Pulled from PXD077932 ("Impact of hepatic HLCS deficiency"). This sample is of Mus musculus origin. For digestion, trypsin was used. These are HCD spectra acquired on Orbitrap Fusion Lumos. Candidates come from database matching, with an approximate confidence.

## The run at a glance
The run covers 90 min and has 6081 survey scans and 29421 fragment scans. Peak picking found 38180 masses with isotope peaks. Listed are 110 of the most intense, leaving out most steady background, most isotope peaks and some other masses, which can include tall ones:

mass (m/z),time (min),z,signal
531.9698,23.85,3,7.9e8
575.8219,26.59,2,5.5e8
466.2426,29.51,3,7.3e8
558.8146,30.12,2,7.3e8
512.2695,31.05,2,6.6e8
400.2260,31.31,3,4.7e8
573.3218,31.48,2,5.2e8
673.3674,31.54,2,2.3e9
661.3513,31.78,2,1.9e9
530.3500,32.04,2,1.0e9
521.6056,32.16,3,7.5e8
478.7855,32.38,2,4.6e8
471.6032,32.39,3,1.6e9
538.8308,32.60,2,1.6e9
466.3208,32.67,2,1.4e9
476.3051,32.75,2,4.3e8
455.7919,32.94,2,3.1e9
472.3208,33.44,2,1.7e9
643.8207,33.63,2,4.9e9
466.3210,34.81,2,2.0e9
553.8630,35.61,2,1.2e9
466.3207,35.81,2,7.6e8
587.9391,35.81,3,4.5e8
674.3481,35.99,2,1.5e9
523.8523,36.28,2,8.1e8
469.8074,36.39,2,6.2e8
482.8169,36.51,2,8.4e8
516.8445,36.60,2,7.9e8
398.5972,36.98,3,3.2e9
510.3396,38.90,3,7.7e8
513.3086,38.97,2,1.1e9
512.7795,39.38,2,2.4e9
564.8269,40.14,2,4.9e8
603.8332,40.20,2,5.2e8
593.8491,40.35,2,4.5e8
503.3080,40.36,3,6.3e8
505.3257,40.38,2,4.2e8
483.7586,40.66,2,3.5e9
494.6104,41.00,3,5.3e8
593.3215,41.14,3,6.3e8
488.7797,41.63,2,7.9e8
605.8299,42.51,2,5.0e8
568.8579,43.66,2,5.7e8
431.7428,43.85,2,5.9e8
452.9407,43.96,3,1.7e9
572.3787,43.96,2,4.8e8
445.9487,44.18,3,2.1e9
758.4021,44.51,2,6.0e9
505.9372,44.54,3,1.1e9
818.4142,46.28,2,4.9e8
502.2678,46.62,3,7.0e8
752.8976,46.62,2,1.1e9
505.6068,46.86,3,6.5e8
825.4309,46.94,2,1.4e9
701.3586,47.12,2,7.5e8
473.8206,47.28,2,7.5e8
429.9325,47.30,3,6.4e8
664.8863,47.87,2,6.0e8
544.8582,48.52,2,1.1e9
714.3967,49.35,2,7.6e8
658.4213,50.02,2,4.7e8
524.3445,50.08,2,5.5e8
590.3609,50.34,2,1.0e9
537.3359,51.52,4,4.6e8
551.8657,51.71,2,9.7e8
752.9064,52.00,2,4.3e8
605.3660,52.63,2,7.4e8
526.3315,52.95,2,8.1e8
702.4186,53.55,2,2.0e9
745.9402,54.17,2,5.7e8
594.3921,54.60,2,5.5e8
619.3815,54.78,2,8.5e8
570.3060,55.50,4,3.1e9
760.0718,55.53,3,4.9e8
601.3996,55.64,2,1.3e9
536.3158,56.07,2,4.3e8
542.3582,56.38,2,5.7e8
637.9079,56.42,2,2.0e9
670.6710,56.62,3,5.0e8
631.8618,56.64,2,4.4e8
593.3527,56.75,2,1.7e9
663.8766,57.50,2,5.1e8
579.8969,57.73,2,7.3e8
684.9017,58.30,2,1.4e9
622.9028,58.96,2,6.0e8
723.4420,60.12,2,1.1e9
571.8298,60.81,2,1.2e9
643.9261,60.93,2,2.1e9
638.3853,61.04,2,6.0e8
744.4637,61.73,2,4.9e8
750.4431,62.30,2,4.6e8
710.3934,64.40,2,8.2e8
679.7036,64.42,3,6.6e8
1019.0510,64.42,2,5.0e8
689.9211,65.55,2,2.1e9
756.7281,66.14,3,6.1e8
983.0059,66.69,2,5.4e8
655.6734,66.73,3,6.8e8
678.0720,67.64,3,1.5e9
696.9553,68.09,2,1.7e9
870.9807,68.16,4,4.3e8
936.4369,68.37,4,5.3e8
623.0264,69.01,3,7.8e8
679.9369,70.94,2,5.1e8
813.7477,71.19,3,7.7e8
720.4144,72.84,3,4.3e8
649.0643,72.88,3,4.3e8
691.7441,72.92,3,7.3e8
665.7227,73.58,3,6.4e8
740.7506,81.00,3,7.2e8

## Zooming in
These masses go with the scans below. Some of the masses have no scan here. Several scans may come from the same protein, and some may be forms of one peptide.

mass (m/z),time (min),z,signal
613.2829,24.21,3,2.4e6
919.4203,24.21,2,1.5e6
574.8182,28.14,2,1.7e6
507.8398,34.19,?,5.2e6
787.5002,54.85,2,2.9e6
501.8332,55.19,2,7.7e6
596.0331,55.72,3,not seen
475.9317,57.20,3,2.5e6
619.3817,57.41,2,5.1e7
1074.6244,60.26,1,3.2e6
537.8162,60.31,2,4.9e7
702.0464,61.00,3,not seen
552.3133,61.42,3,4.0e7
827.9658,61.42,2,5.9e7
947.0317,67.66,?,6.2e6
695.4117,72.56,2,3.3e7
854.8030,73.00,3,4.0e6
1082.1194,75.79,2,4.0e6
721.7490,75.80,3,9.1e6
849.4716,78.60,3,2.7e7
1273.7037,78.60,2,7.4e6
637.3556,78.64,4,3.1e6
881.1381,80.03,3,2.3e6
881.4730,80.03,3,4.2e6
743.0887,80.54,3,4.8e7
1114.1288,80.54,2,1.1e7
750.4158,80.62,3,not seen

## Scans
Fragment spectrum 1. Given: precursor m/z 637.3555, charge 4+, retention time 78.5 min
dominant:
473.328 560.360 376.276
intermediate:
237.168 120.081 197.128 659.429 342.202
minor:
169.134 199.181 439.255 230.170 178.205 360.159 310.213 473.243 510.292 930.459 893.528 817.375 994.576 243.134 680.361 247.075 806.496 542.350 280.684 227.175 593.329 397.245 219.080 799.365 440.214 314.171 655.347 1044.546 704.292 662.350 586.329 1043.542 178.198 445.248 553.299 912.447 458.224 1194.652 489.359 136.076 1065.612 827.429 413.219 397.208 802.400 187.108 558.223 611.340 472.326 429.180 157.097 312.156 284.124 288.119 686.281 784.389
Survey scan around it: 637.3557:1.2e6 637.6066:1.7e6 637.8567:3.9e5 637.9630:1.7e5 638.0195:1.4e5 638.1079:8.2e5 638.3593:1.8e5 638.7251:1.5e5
Proposed peptide: LIDMLSEAGLPVIEATSFVSPK[TMT6plex] (0.99)
Fragment ions: 120.08: F immonium, 169.13: int PV-CO, 187.11: int VS, 197.13: int PV, 199.18: a2, 219.08: int DM-CO, 227.18: b2, 230.17: cleaved tag, 237.17: y2(2+), 243.13: int IE, 247.08: int DM, 280.68: y3(2+), 288.12: int SEA, 310.21: int LPV, 314.17: int IEA, 342.20: b3, 360.16: int IDM, 376.28: y1, 439.26: int PVIE, 445.25: a4, 473.24: b4, 473.33: y2, 510.29: int PVIEA, 542.35: y3-H2O, 560.36: y3, 586.33: b5, 611.34: int PVIEAT, 655.35: b6-H2O, 659.43: y4, 784.39: b7-H2O, 802.40: b7, 806.50: y5, 893.53: y6, 912.45: b9-H2O, 930.46: b9, 994.58: y7, 1043.54: b10, 1044.55: b10 13C, 1065.61: y8, 1194.65: y9

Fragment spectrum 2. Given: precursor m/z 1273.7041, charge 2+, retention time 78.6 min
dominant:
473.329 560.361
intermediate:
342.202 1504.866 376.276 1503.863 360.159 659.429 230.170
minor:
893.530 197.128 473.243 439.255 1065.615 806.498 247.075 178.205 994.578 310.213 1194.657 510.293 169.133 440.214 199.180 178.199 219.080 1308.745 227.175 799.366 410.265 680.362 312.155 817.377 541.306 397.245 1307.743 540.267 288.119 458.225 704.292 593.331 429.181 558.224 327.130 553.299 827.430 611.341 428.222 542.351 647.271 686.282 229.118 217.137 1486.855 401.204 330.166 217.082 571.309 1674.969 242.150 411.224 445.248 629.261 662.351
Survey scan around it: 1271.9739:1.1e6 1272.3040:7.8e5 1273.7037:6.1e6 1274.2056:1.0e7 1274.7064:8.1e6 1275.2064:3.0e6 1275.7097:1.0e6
Same neutral mass as scan 1, at another charge and at about the same time. Recurring here: scan 1's y2, y3, y4, y5, y6, y7, y8 and y9.
Proposed peptide: LIDMLSEAGLPVIEATSFVSPK[TMT6plex] (0.99)
Fragment ions: 169.13: int PV-CO, 197.13: int PV, 199.18: a2, 217.08: int SE, 219.08: int DM-CO, 227.18: b2, 229.12: int ID, 230.17: cleaved tag, 242.15: int AGL, 247.08: int DM, 288.12: int SEA, 310.21: int LPV, 312.16: int LSE-H2O, 330.17: int LSE, 342.20: b3, 360.16: int IDM, 376.28: y1, 401.20: int LSEA, 439.26: int PVIE, 445.25: a4, 473.24: b4, 473.33: y2, 510.29: int PVIEA, 542.35: y3-H2O, 560.36: y3, 611.34: int PVIEAT, 659.43: y4, 806.50: y5, 893.53: y6, 994.58: y7, 1065.62: y8, 1194.66: y9, 1307.74: y10, 1308.75: y10 13C, 1503.86: y12, 1504.87: y12 13C

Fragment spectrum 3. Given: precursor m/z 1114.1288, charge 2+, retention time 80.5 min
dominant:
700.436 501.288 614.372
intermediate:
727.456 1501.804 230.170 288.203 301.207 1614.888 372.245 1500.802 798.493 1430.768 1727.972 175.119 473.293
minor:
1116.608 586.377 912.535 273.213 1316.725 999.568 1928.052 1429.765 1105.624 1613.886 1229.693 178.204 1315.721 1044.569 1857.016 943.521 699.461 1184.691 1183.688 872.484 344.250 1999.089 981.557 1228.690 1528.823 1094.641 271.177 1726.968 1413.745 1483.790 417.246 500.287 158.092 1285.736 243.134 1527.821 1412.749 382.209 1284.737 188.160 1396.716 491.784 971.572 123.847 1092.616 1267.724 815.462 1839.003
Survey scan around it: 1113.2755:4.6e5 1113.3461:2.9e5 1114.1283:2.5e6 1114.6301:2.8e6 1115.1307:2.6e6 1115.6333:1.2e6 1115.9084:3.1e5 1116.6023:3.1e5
Proposed peptide: [TMT6plex]-AAELIANSLATAGDGLIELR (0.99)
Fragment ions: 158.09: y1-NH3, 175.12: y1, 230.17: cleaved tag, 243.13: int EL, 271.18: y2-NH3, 273.21: a1, 288.20: y2, 301.21: b1, 344.25: a2, 372.25: b2, 417.25: y3, 473.29: a3, 501.29: b3, 586.38: a4, 614.37: b4, 699.46: a5, 700.44: y6, 727.46: b5, 798.49: b6, 815.46: y7, 872.48: y8, 912.54: b7, 943.52: y9, 971.57: a8, 981.56: b8-H2O, 999.57: b8, 1044.57: y10, 1094.64: b9-H2O, 1105.62: p-NH3(2+), 1183.69: b10, 1184.69: b10 13C, 1228.69: y12, 1284.74: b11, 1285.74: b11 13C, 1315.72: y13, 1316.73: y13 13C, 1412.75: y14-NH3, 1413.75: y14-NH3 13C, 1429.77: y14, 1500.80: y15, 1527.82: b14, 1528.82: b14 13C, 1613.89: y16, 1726.97: y17

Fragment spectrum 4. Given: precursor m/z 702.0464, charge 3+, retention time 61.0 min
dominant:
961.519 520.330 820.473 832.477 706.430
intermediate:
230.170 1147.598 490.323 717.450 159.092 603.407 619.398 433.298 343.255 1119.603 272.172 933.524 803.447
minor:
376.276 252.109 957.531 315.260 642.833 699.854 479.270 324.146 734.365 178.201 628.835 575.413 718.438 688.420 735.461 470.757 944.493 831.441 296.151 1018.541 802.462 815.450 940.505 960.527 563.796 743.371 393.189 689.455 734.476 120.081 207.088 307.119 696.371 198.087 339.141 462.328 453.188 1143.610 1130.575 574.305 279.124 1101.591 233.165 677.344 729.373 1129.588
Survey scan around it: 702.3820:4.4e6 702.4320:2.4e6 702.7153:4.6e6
Proposed peptide: [TMT6plex]-IFINN[Deamidated]EWHNSVSGK[TMT6plex] (0.90) or [TMT6plex]-IFIN[Deamidated]NEWHNSVSGK[TMT6plex] (0.10)
Localization is not certain.
Fragment ions (best match): 120.08: F immonium, 159.09: W immonium, 230.17: cleaved tag, 252.11: int HN, 296.15: int WH-CO, 315.26: a1, 324.15: int WH, 339.14: int HNS, 343.26: b1, 376.28: y1, 433.30: y2, 453.19: int EWH, 462.33: a2, 470.76: y7-NH3(2+), 479.27: y7(2+), 490.32: b2, 520.33: y3, 563.80: y8-NH3(2+), 575.41: a3, 603.41: b3, 619.40: y4, 642.83: b8(2+), 688.42: y5-H2O, 689.46: a4, 696.37: p-NH3(3+), 699.85: b9(2+), 706.43: y5, 717.45: b4, 734.37: b10-H2O(2+), 743.37: b10(2+), 802.46: y6-H2O, 803.45: y6-NH3, 815.45: b5-NH3, 820.47: y6, 832.48: b5, 933.52: a6, 940.51: y7-NH3, 944.49: b6-NH3, 957.53: y7, 961.52: b6, 1119.60: a7, 1129.59: b7-H2O, 1130.58: b7-NH3, 1143.61: y8, 1147.60: b7

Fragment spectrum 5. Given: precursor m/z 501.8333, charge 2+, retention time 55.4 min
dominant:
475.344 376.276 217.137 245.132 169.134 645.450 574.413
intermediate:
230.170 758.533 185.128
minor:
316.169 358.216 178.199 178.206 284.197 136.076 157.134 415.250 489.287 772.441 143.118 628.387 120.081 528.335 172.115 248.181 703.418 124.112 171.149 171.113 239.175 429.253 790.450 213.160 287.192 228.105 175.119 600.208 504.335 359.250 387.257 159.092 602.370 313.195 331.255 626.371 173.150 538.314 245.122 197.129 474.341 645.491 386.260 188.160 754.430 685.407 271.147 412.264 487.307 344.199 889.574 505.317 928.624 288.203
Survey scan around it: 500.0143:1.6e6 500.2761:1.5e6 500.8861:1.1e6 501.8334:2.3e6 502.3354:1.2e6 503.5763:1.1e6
Proposed peptide: LMLAVVK[TMT6plex] (0.99)
Fragment ions: 143.12: int AV-CO, 157.13: int LA-CO, 171.11: int AV, 185.13: int LA, 217.14: a2, 230.17: cleaved tag, 245.13: b2, 284.20: int LAV, 316.17: int MLA, 358.22: b3, 359.25: y1-NH3, 376.28: y1, 429.25: b4, 475.34: y2, 574.41: y3, 645.45: y4, 758.53: y5, 889.57: y6

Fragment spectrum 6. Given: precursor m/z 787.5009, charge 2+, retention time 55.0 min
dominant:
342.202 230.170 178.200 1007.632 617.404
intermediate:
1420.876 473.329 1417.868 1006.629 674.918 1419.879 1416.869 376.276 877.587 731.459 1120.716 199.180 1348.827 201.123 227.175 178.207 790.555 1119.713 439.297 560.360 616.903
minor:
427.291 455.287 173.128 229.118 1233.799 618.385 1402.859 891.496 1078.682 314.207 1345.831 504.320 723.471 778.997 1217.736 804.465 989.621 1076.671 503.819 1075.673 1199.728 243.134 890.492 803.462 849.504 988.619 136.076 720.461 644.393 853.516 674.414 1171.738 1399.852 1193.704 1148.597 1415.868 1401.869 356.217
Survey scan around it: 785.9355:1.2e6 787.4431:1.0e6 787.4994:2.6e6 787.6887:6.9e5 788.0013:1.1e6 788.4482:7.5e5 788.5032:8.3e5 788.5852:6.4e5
Proposed peptide: ILDLIESGK[TMT6plex]K[TMT6plex] (0.99)
Fragment ions: 199.18: a2, 227.18: b2, 230.17: cleaved tag, 314.21: a3, 342.20: b3, 356.22: int LIE, 376.28: y1, 427.29: a4, 455.29: b4, 503.82: y5(2+), 504.32: y5(2+) 13C, 560.36: y6(2+), 616.90: y7(2+), 674.41: y8(2+), 790.56: y3, 877.59: y4, 988.62: y5-H2O, 1006.63: y5, 1119.71: y6

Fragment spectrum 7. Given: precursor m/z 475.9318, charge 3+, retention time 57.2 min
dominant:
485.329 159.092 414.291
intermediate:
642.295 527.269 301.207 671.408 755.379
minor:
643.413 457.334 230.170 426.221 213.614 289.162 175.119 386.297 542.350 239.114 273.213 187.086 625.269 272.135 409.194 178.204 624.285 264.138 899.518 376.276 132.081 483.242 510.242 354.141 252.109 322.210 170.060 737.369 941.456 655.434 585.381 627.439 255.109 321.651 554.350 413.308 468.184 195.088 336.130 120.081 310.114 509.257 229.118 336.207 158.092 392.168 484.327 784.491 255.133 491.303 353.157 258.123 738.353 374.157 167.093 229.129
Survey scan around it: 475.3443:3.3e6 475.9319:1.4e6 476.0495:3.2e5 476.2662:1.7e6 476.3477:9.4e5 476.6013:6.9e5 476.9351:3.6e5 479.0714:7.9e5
Proposed peptide: [TMT6plex]-ALAWLDTHNR (0.99)
Fragment ions: 158.09: y1-NH3, 159.09: W immonium, 175.12: y1, 213.61: y3(2+), 229.12: int LD, 230.17: cleaved tag, 239.11: int TH, 252.11: int HN, 255.13: y4-H2O(2+), 258.12: int AW, 264.14: y4(2+), 272.14: y2-NH3, 273.21: a1, 289.16: y2, 301.21: b1, 321.65: y5(2+), 336.13: int DTH-H2O, 353.16: int THN, 354.14: int DTH, 386.30: a2, 409.19: y3-NH3, 414.29: b2, 426.22: y3, 457.33: a3, 468.18: int DTHN, 485.33: b3, 509.26: y4-H2O, 510.24: y4-NH3, 527.27: y4, 624.29: y5-H2O, 625.27: y5-NH3, 642.30: y5, 643.41: a4, 671.41: b4, 737.37: y6-H2O, 738.35: y6-NH3, 755.38: y6, 784.49: b5, 899.52: b6, 941.46: y7

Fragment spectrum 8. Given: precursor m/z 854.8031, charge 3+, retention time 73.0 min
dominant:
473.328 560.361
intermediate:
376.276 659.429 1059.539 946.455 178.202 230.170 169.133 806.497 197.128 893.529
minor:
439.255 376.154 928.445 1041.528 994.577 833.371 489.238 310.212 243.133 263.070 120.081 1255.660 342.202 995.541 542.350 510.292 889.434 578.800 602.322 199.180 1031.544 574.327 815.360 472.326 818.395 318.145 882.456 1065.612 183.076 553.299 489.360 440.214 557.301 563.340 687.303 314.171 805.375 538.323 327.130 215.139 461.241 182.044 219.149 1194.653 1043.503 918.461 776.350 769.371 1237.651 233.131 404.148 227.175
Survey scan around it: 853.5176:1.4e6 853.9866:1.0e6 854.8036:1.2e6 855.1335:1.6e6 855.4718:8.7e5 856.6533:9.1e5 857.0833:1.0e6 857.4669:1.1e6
Compared with scan 2, this peptide measures about 15.99 Da heavier. Shared peaks include that scan's y2, y3, y4, y5, y6, y7, y8 and y9. Moved by the same mass: that scan's b4 to 489.24.
Proposed peptide: LIDM[Oxidation]LSEAGLPVIEATSFVSPK[TMT6plex] (0.99)
Fragment ions: 120.08: F immonium, 169.13: int PV-CO, 197.13: int PV, 199.18: a2, 215.14: int IE-CO, 227.18: b2, 230.17: cleaved tag, 243.13: int IE, 263.07: int DM[Oxidation], 310.21: int LPV, 314.17: int IEA, 342.20: b3, 376.15: int IDM[Oxidation], 376.28: y1, 439.26: int PVIE, 461.24: a4, 473.33: y2, 489.24: b4, 510.29: int PVIEA, 538.32: b5-CH4SO, 542.35: y3-H2O, 560.36: y3, 574.33: a5, 602.32: b5, 659.43: y4, 806.50: y5, 818.40: b7, 882.46: b9-CH4SO, 889.43: b8, 893.53: y6, 918.46: a9, 928.45: b9-H2O, 946.46: b9, 994.58: y7, 995.54: b10-CH4SO, 1031.54: a10, 1041.53: b10-H2O, 1059.54: b10, 1065.61: y8, 1194.65: y9, 1237.65: b12-H2O, 1255.66: b12

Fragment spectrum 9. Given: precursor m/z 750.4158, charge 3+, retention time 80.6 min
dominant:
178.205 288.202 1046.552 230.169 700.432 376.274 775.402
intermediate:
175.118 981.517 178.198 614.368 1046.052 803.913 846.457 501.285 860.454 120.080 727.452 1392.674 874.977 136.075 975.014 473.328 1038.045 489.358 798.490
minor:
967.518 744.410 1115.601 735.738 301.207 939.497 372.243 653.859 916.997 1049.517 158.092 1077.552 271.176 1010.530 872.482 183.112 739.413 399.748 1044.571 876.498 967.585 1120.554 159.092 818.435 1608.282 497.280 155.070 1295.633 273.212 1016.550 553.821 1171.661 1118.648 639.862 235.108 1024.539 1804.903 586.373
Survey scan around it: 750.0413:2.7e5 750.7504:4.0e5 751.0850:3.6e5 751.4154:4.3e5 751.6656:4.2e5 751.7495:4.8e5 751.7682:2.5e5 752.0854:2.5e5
Proposed peptide: unassigned

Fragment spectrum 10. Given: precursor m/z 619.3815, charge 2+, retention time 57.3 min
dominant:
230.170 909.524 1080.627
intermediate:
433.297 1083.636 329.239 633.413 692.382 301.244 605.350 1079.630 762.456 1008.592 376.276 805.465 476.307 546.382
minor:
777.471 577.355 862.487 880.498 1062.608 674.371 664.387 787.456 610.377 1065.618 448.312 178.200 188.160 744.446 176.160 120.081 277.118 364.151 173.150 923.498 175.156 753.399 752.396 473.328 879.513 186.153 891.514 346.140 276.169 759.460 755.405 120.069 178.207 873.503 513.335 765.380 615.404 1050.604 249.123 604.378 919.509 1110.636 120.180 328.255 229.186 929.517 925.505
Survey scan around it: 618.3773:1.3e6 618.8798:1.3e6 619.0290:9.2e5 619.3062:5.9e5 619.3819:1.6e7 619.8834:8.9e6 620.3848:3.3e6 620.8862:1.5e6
Proposed peptide: [TMT6plex]-VFESIGK[TMT6plex] (0.99)
Fragment ions: 120.08: F immonium, 230.17: cleaved tag, 249.12: int FE-CO, 277.12: int FE, 301.24: a1, 329.24: b1, 346.14: int FES-H2O, 364.15: int FES, 376.28: y1, 433.30: y2, 448.31: a2, 476.31: b2, 546.38: y3, 577.36: a3, 605.35: b3, 610.38: p-H2O(2+), 615.40: y4-H2O, 633.41: y4, 664.39: a4, 674.37: b4-H2O, 692.38: b4, 744.45: y5-H2O, 762.46: y5, 777.47: a5, 787.46: b5-H2O, 805.47: b5, 862.49: b6, 891.51: y6-H2O, 909.52: y6

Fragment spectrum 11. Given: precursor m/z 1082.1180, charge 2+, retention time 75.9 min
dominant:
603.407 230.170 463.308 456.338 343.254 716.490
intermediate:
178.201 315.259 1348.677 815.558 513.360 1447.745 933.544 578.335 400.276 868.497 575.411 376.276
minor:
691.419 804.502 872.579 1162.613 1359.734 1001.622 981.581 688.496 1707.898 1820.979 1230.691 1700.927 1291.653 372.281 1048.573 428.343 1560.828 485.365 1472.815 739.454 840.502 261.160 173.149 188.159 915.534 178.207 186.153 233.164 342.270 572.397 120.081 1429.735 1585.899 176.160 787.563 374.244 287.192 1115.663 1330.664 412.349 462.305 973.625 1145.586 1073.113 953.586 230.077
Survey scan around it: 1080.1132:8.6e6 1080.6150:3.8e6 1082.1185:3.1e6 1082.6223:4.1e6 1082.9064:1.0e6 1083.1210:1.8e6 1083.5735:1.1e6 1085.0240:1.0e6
Proposed peptide: [TMT6plex]-ILFIVGENDELLDSK[TMT6plex] (0.99)
Fragment ions: 120.08: F immonium, 230.08: int ND, 230.17: cleaved tag, 233.16: int LF-CO, 261.16: int LF, 315.26: a1, 343.25: b1, 374.24: int LFI, 376.28: y1, 428.34: a2, 456.34: b2, 463.31: y2, 575.41: a3, 578.34: y3, 603.41: b3, 688.50: a4, 691.42: y4, 716.49: b4, 787.56: a5, 804.50: y5, 815.56: b5, 872.58: b6, 915.53: y6-H2O, 933.54: y6, 973.63: a7, 1001.62: b7, 1048.57: y7, 1073.11: p-H2O(2+), 1115.66: b8, 1145.59: y8-NH3, 1162.61: y8, 1230.69: b9, 1291.65: y9, 1330.66: y10-H2O, 1348.68: y10, 1359.73: b10, 1429.74: y11-H2O, 1447.75: y11, 1472.82: b11, 1560.83: y12, 1585.90: b12, 1700.93: b13, 1707.90: y13, 1820.98: y14

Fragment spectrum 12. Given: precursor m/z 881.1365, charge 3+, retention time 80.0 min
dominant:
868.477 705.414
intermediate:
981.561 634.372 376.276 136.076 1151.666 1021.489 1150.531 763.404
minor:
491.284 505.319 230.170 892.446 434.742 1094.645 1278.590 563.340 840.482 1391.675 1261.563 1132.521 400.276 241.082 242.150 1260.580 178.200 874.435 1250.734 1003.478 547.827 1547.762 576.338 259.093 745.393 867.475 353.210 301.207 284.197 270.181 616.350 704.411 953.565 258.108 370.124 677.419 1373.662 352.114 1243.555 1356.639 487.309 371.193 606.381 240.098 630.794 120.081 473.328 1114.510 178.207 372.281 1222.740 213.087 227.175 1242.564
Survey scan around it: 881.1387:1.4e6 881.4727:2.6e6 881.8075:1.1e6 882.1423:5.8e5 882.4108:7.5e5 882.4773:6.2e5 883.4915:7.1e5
Proposed peptide: [TMT6plex]-AVYAAYILGVLQEEEEEEK[TMT6plex] (0.99)
Fragment ions: 136.08: Y immonium, 227.18: int IL, 230.17: cleaved tag, 240.10: int QE-H2O, 241.08: int EE-H2O, 242.15: int LQ, 258.11: int QE, 259.09: int EE, 270.18: int LGV, 284.20: int ILG, 301.21: b1, 371.19: int LQE, 372.28: a2, 376.28: y1, 400.28: b2, 487.31: y2-H2O, 505.32: y2, 563.34: b3, 606.38: a4, 616.35: y3-H2O, 630.79: y8-H2O(2+), 634.37: b4, 677.42: a5, 705.41: b5, 745.39: y4-H2O, 763.40: y4, 840.48: a6, 868.48: b6, 874.44: y5-H2O, 892.45: y5, 953.57: a7, 981.56: b7, 1003.48: y6-H2O, 1021.49: y6, 1094.65: b8, 1132.52: y7-H2O, 1150.53: y7, 1151.67: b9, 1222.74: a10, 1250.73: b10, 1260.58: y8-H2O, 1261.56: y8-NH3, 1278.59: y8, 1373.66: y9-H2O, 1391.68: y9, 1547.76: y11

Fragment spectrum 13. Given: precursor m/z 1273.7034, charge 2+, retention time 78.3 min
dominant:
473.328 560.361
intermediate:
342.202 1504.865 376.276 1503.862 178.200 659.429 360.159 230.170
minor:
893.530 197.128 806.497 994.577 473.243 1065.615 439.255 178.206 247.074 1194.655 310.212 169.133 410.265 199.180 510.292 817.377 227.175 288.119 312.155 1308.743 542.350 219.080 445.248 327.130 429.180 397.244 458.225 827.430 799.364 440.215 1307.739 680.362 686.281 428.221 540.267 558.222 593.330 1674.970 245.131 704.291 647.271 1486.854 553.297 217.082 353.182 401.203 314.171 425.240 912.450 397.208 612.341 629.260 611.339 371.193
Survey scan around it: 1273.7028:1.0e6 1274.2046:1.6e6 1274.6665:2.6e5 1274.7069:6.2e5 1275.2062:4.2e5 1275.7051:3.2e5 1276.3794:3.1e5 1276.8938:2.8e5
Same neutral mass as scan 1, in a different charge state and at about the same time. Shared peaks include that scan's y2, y3, y4, y5, y6, y7, y8 and y9.
Proposed peptide: LIDMLSEAGLPVIEATSFVSPK[TMT6plex] (0.99)
Fragment ions: 169.13: int PV-CO, 197.13: int PV, 199.18: a2, 217.08: int SE, 219.08: int DM-CO, 227.18: b2, 230.17: cleaved tag, 245.13: int ML, 247.07: int DM, 288.12: int SEA, 310.21: int LPV, 314.17: int IEA, 342.20: b3, 360.16: int IDM, 371.19: int EAGL, 376.28: y1, 401.20: int LSEA, 439.26: int PVIE, 445.25: a4, 473.24: b4, 473.33: y2, 510.29: int PVIEA, 542.35: y3-H2O, 560.36: y3, 611.34: int PVIEAT, 659.43: y4, 806.50: y5, 893.53: y6, 912.45: b9-H2O, 994.58: y7, 1065.62: y8, 1194.66: y9, 1307.74: y10, 1308.74: y10 13C, 1503.86: y12, 1504.87: y12 13C

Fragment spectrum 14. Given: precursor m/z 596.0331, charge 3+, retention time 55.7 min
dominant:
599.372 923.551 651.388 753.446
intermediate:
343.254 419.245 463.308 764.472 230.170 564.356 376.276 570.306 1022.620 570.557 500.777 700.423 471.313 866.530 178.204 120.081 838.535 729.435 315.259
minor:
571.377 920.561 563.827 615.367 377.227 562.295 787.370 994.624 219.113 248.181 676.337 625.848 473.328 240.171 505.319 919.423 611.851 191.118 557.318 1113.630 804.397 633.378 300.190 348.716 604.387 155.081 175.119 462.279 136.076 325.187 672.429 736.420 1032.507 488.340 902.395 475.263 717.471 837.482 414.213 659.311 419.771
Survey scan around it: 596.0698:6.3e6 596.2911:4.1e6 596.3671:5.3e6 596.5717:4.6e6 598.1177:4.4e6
Proposed peptide: [TMT6plex]-IQQPGIGVISTSK[TMT6plex] (0.99)
Fragment ions: 155.08: int PG, 230.17: cleaved tag, 300.19: int VIS, 315.26: a1, 325.19: int PGIG, 343.25: b1, 376.28: y1, 463.31: y2, 471.31: b2, 564.36: y3, 571.38: a3, 599.37: b3, 633.38: y4-H2O, 651.39: y4, 736.42: b5-NH3, 753.45: b5, 764.47: y5, 838.54: a6, 866.53: b6, 920.56: y7, 923.55: b7, 994.62: a8, 1022.62: b8

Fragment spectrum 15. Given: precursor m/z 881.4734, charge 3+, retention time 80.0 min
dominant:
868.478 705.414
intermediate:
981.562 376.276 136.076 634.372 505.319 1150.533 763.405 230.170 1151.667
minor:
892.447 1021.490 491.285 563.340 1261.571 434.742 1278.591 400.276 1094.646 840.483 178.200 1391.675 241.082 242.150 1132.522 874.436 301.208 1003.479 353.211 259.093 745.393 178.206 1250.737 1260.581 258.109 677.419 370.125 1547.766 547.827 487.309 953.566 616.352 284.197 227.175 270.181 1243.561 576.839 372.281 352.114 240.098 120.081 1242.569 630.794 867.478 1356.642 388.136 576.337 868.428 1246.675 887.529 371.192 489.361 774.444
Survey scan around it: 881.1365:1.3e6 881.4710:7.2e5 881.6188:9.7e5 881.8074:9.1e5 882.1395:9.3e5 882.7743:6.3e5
Proposed peptide: [TMT6plex]-AVYAAYILGVLQEEEEEEK[TMT6plex] as its M+1 isotope (0.99)
Fragment ions: 136.08: Y immonium, 227.18: int IL, 230.17: cleaved tag, 240.10: int QE-H2O, 241.08: int EE-H2O, 242.15: int LQ, 258.11: int QE, 259.09: int EE, 270.18: int LGV, 284.20: int ILG, 301.21: b1, 370.13: int EEE-H2O, 371.19: int LQE, 372.28: a2, 376.28: y1, 388.14: int EEE, 400.28: b2, 487.31: y2-H2O, 505.32: y2, 563.34: b3, 616.35: y3-H2O, 630.79: y8-H2O(2+), 634.37: b4, 677.42: a5, 705.41: b5, 745.39: y4-H2O, 763.41: y4, 840.48: a6, 868.48: b6, 874.44: y5-H2O, 892.45: y5, 953.57: a7, 981.56: b7, 1003.48: y6-H2O, 1021.49: y6, 1094.65: b8, 1132.52: y7-H2O, 1150.53: y7, 1151.67: b9, 1250.74: b10, 1260.58: y8-H2O, 1261.57: y8-NH3, 1278.59: y8, 1391.68: y9, 1547.77: y11

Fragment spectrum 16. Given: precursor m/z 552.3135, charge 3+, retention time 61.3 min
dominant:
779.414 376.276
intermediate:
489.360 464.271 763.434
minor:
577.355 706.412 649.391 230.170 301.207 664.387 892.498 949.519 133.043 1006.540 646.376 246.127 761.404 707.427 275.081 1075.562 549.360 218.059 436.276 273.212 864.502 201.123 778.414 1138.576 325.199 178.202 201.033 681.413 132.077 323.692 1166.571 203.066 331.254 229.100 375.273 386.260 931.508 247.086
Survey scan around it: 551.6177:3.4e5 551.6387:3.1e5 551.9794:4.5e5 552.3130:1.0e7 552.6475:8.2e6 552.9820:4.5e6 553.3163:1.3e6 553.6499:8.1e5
Proposed peptide: [TMT6plex]-AYLSDLGGC[Carbamidomethyl]IK[TMT6plex] (0.99)
Fragment ions: 133.04: C(cam) immonium, 201.12: int LS, 203.07: int SD, 218.06: int GC[Carbamidomethyl], 230.17: cleaved tag, 273.21: a1, 275.08: int GGC[Carbamidomethyl], 301.21: b1, 325.20: y3(2+), 376.28: y1, 436.28: a2, 464.27: b2, 489.36: y2, 549.36: a3, 577.36: b3, 646.38: b4-H2O, 649.39: y3, 664.39: b4, 706.41: y4, 761.40: b5-H2O, 763.43: y5, 779.41: b5, 864.50: a6, 892.50: b6, 931.51: b7-H2O, 949.52: b7, 1006.54: b8, 1138.58: a9, 1166.57: b9

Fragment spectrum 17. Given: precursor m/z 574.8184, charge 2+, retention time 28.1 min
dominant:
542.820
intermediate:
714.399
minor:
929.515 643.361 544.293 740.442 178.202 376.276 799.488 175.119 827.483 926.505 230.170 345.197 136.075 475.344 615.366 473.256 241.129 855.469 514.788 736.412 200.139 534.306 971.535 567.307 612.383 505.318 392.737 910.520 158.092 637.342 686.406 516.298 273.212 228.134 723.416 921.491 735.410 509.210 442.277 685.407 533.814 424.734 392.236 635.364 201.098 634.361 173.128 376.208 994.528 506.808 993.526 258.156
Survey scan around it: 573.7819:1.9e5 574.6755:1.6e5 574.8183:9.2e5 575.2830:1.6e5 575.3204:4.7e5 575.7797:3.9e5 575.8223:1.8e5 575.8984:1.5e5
Proposed peptide: [TMT6plex]-DQAVAIM[Oxidation]R (0.99)
Fragment ions: 158.09: y1-NH3, 175.12: y1, 230.17: cleaved tag, 258.16: y2-CH4SO, 345.20: b1, 442.28: y4-CH4SO, 473.26: b2, 516.30: a3, 542.82: p-CH4SO(2+), 544.29: b3, 612.38: y6-CH4SO, 615.37: a4, 643.36: b4, 686.41: a5, 714.40: b5, 740.44: y7-CH4SO, 799.49: a6, 827.48: b6, 910.52: b7-CH4SO

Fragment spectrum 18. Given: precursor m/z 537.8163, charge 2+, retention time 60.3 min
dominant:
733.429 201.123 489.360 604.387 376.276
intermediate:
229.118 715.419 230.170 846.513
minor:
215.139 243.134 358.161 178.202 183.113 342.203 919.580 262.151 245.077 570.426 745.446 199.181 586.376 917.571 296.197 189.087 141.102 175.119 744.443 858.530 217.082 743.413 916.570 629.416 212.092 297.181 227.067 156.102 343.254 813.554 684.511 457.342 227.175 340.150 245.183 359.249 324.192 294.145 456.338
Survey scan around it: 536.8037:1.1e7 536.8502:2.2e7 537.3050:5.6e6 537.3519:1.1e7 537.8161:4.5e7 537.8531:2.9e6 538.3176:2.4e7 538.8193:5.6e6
Proposed peptide: DLIEDLK[TMT6plex] (0.99)
Fragment ions: 199.18: int LI-CO, 201.12: a2, 215.14: int IE-CO, 217.08: int ED-CO, 227.07: int ED-H2O, 227.18: int LI, 229.12: b2, 230.17: cleaved tag, 243.13: int IE, 245.08: int ED, 324.19: b3-H2O, 340.15: int IED-H2O, 342.20: b3, 358.16: int IED, 359.25: y1-NH3, 376.28: y1, 489.36: y2, 586.38: y3-H2O, 604.39: y3, 715.42: y4-H2O, 733.43: y4, 846.51: y5

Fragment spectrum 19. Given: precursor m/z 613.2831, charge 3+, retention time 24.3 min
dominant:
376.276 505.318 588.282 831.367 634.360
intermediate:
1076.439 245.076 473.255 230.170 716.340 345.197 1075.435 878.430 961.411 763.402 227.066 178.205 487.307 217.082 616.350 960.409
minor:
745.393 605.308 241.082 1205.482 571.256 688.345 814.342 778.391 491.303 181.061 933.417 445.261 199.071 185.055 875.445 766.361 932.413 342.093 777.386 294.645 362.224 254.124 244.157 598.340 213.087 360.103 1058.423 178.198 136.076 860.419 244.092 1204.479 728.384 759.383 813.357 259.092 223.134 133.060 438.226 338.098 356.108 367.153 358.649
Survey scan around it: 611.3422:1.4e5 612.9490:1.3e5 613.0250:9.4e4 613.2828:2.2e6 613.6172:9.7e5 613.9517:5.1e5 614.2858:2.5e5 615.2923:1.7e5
Proposed peptide: [TMT6plex]-DQDQDEDEEEK[TMT6plex] (0.99)
Fragment ions: 217.08: int DE-CO, 227.07: int DE-H2O, 230.17: cleaved tag, 241.08: int EE-H2O, 244.09: int QD, 244.16: y2-H2O(2+), 245.08: int DE, 259.09: int EE, 342.09: int DED-H2O, 345.20: b1, 360.10: int DED, 376.28: y1, 445.26: a2, 473.26: b2, 487.31: y2-H2O, 505.32: y2, 571.26: b3-NH3, 588.28: b3, 616.35: y3-H2O, 634.36: y3, 688.35: a4, 716.34: b4, 745.39: y4-H2O, 763.40: y4, 813.36: b5-H2O, 814.34: b5-NH3, 831.37: b5, 860.42: y5-H2O, 878.43: y5, 932.41: a6, 960.41: b6, 1075.44: b7, 1204.48: b8

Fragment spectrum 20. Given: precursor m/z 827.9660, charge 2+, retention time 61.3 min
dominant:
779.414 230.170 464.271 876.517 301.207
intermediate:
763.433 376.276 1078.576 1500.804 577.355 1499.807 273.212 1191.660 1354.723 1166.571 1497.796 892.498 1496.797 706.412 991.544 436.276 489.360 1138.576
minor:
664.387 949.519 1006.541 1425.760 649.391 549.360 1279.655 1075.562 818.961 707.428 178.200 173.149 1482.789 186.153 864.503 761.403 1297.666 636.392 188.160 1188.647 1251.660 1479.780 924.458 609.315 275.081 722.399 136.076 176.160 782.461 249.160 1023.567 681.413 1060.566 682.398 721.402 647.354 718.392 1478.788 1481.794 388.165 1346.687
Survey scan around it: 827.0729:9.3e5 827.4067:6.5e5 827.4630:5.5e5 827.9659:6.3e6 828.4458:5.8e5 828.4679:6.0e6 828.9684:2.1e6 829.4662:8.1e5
The same neutral mass as scan 16, in a different charge state and at about the same time. Recurring here: that scan's b7, b8, b9, y1, y2, y3, y4 and y5.
Proposed peptide: [TMT6plex]-AYLSDLGGC[Carbamidomethyl]IK[TMT6plex] (0.99)
Fragment ions: 136.08: Y immonium, 230.17: cleaved tag, 273.21: a1, 275.08: int GGC[Carbamidomethyl], 301.21: b1, 376.28: y1, 388.17: int LGGC[Carbamidomethyl], 436.28: a2, 464.27: b2, 489.36: y2, 549.36: a3, 577.36: b3, 636.39: a4, 649.39: y3, 664.39: b4, 706.41: y4, 761.40: b5-H2O, 763.43: y5, 779.41: b5, 818.96: p-H2O(2+), 864.50: a6, 876.52: y6, 892.50: b6, 949.52: b7, 991.54: y7, 1006.54: b8, 1060.57: y8-H2O, 1078.58: y8, 1138.58: a9, 1166.57: b9, 1191.66: y9, 1251.66: a10, 1279.66: b10, 1354.72: y10

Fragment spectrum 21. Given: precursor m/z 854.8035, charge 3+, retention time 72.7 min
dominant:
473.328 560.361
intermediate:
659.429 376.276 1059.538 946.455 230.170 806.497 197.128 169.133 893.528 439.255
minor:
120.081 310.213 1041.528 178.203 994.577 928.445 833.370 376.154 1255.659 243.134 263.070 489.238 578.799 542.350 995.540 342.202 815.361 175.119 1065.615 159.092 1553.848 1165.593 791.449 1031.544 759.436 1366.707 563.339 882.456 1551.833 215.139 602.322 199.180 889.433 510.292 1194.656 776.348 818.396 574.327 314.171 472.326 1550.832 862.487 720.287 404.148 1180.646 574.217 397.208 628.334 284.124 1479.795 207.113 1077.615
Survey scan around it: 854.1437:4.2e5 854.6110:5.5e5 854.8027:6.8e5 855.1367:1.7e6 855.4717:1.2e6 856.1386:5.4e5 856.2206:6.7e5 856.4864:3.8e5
Same precursor as scan 8 and at about the same time. Recurring here: that scan's y2, y3, y4, y5, y6, y7, y8 and y9.
Proposed peptide: LIDM[Oxidation]LSEAGLPVIEATSFVSPK[TMT6plex] (0.99)
Fragment ions: 120.08: F immonium, 169.13: int PV-CO, 197.13: int PV, 199.18: a2, 215.14: int IE-CO, 230.17: cleaved tag, 243.13: int IE, 263.07: int DM[Oxidation], 310.21: int LPV, 314.17: int IEA, 342.20: b3, 376.15: int IDM[Oxidation], 376.28: y1, 439.26: int PVIE, 473.33: y2, 489.24: b4, 510.29: int PVIEA, 542.35: y3-H2O, 560.36: y3, 574.33: a5, 602.32: b5, 659.43: y4, 806.50: y5, 818.40: b7, 882.46: b9-CH4SO, 889.43: b8, 893.53: y6, 928.45: b9-H2O, 946.46: b9, 994.58: y7, 995.54: b10-CH4SO, 1031.54: a10, 1041.53: b10-H2O, 1059.54: b10, 1065.62: y8, 1194.66: y9, 1255.66: b12

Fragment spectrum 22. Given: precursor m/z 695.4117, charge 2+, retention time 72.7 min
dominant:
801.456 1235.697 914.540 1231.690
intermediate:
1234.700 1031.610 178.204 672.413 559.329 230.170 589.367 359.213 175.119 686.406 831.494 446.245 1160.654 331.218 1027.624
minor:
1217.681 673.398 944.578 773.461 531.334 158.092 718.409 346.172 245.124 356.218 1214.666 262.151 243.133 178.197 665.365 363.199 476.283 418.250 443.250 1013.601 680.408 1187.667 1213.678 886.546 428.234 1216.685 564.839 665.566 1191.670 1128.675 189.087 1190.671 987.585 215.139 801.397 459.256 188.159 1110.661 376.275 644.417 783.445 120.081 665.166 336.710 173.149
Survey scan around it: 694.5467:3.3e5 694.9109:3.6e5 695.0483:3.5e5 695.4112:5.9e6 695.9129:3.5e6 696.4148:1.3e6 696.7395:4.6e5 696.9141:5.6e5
Proposed peptide: [TMT6plex]-ESILELITSR (0.99)
Fragment ions: 158.09: y1-NH3, 175.12: y1, 189.09: int TS, 215.14: int IT, 230.17: cleaved tag, 243.13: int LE, 245.12: y2-NH3, 262.15: y2, 331.22: a1, 346.17: y3-NH3, 356.22: int ILE, 359.21: b1, 363.20: y3, 418.25: a2, 428.23: b2-H2O, 443.25: int SILE, 446.25: b2, 459.26: y4-NH3, 476.28: y4, 531.33: a3, 559.33: b3, 589.37: y5, 644.42: a4, 672.41: b4, 686.41: p-H2O(2+), 718.41: y6, 773.46: a5, 783.45: b5-H2O, 801.46: b5, 831.49: y7, 886.55: a6, 914.54: b6, 944.58: y8, 1013.60: y9-H2O, 1027.62: b7, 1031.61: y9, 1110.66: b8-H2O, 1128.68: b8

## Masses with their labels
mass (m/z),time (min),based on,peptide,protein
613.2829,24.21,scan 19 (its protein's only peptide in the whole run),[TMT6plex]-DQDQDEDEEEK[TMT6plex],Gtf2f1 (rests on one peptide)
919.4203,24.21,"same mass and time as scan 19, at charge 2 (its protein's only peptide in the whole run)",[TMT6plex]-DQDQDEDEEEK[TMT6plex],Gtf2f1 (rests on one peptide)
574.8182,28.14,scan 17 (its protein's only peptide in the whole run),[TMT6plex]-DQAVAIM[Oxidation]R,Dpep1 (rests on one peptide)
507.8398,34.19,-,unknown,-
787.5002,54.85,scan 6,ILDLIESGK[TMT6plex]K[TMT6plex],Aldh1a1
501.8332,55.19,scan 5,LMLAVVK[TMT6plex],Anxa6
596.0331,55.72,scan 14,[TMT6plex]-IQQPGIGVISTSK[TMT6plex],Acnat1 (or a close relative)
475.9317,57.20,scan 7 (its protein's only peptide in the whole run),[TMT6plex]-ALAWLDTHNR,Aldh16a1 (rests on one peptide)
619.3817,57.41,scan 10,[TMT6plex]-VFESIGK[TMT6plex],Phb1
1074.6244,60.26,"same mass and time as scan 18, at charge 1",DLIEDLK[TMT6plex],Anxa6 (or a close relative)
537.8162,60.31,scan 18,DLIEDLK[TMT6plex],Anxa6 (or a close relative)
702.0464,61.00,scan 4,[TMT6plex]-IFINN[Deamidated]EWHNSVSGK[TMT6plex] (site uncertain),Aldh1a1
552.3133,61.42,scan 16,[TMT6plex]-AYLSDLGGC[Carbamidomethyl]IK[TMT6plex],Aldh1a1
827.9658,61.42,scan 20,[TMT6plex]-AYLSDLGGC[Carbamidomethyl]IK[TMT6plex],Aldh1a1
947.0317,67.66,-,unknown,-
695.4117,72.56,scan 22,[TMT6plex]-ESILELITSR,Anxa6
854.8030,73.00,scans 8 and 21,LIDM[Oxidation]LSEAGLPVIEATSFVSPK[TMT6plex],Hmgcl
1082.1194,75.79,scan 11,[TMT6plex]-ILFIVGENDELLDSK[TMT6plex],Acnat1
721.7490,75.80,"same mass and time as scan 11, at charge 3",[TMT6plex]-ILFIVGENDELLDSK[TMT6plex],Acnat1
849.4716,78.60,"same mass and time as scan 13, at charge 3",LIDMLSEAGLPVIEATSFVSPK[TMT6plex],Hmgcl
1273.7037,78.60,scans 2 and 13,LIDMLSEAGLPVIEATSFVSPK[TMT6plex],Hmgcl
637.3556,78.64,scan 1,LIDMLSEAGLPVIEATSFVSPK[TMT6plex],Hmgcl
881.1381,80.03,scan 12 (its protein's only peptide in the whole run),[TMT6plex]-AVYAAYILGVLQEEEEEEK[TMT6plex],Ccdc43 (rests on one peptide)
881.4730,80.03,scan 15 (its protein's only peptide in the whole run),[TMT6plex]-AVYAAYILGVLQEEEEEEK[TMT6plex] as its M+1 isotope,Ccdc43 (rests on one peptide)
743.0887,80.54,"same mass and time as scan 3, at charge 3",[TMT6plex]-AAELIANSLATAGDGLIELR,Phb1
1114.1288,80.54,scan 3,[TMT6plex]-AAELIANSLATAGDGLIELR,Phb1
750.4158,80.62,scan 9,unknown,-

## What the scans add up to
- Scans 3 and 10: 2 peptides of Prohibitin 1 (Phb1, P67778). These scans cover residues 5-11 and 220-239 of its 272 residues.
- Scans 4, 6, 16 and 20: 3 peptides of Aldehyde dehydrogenase 1A1 (Aldh1a1, P24549). These scans cover residues 23-36, 118-128 and 354-363 of its 501 residues.
- Scans 5, 18 and 22: 3 peptides of Annexin A6 (Anxa6, P14824). These scans cover residues 41-50, 69-75 and 241-247 of its 673 residues. 1 of the peptides could also come from a close relative.
- Scans 11 and 14: 2 peptides of Acyl-coenzyme A amino acid N-acyltransferase 1 (Acnat1, A2AKK5). These scans cover residues 224-236 and 317-331 of its 416 residues. 1 of the peptides could also come from a close relative.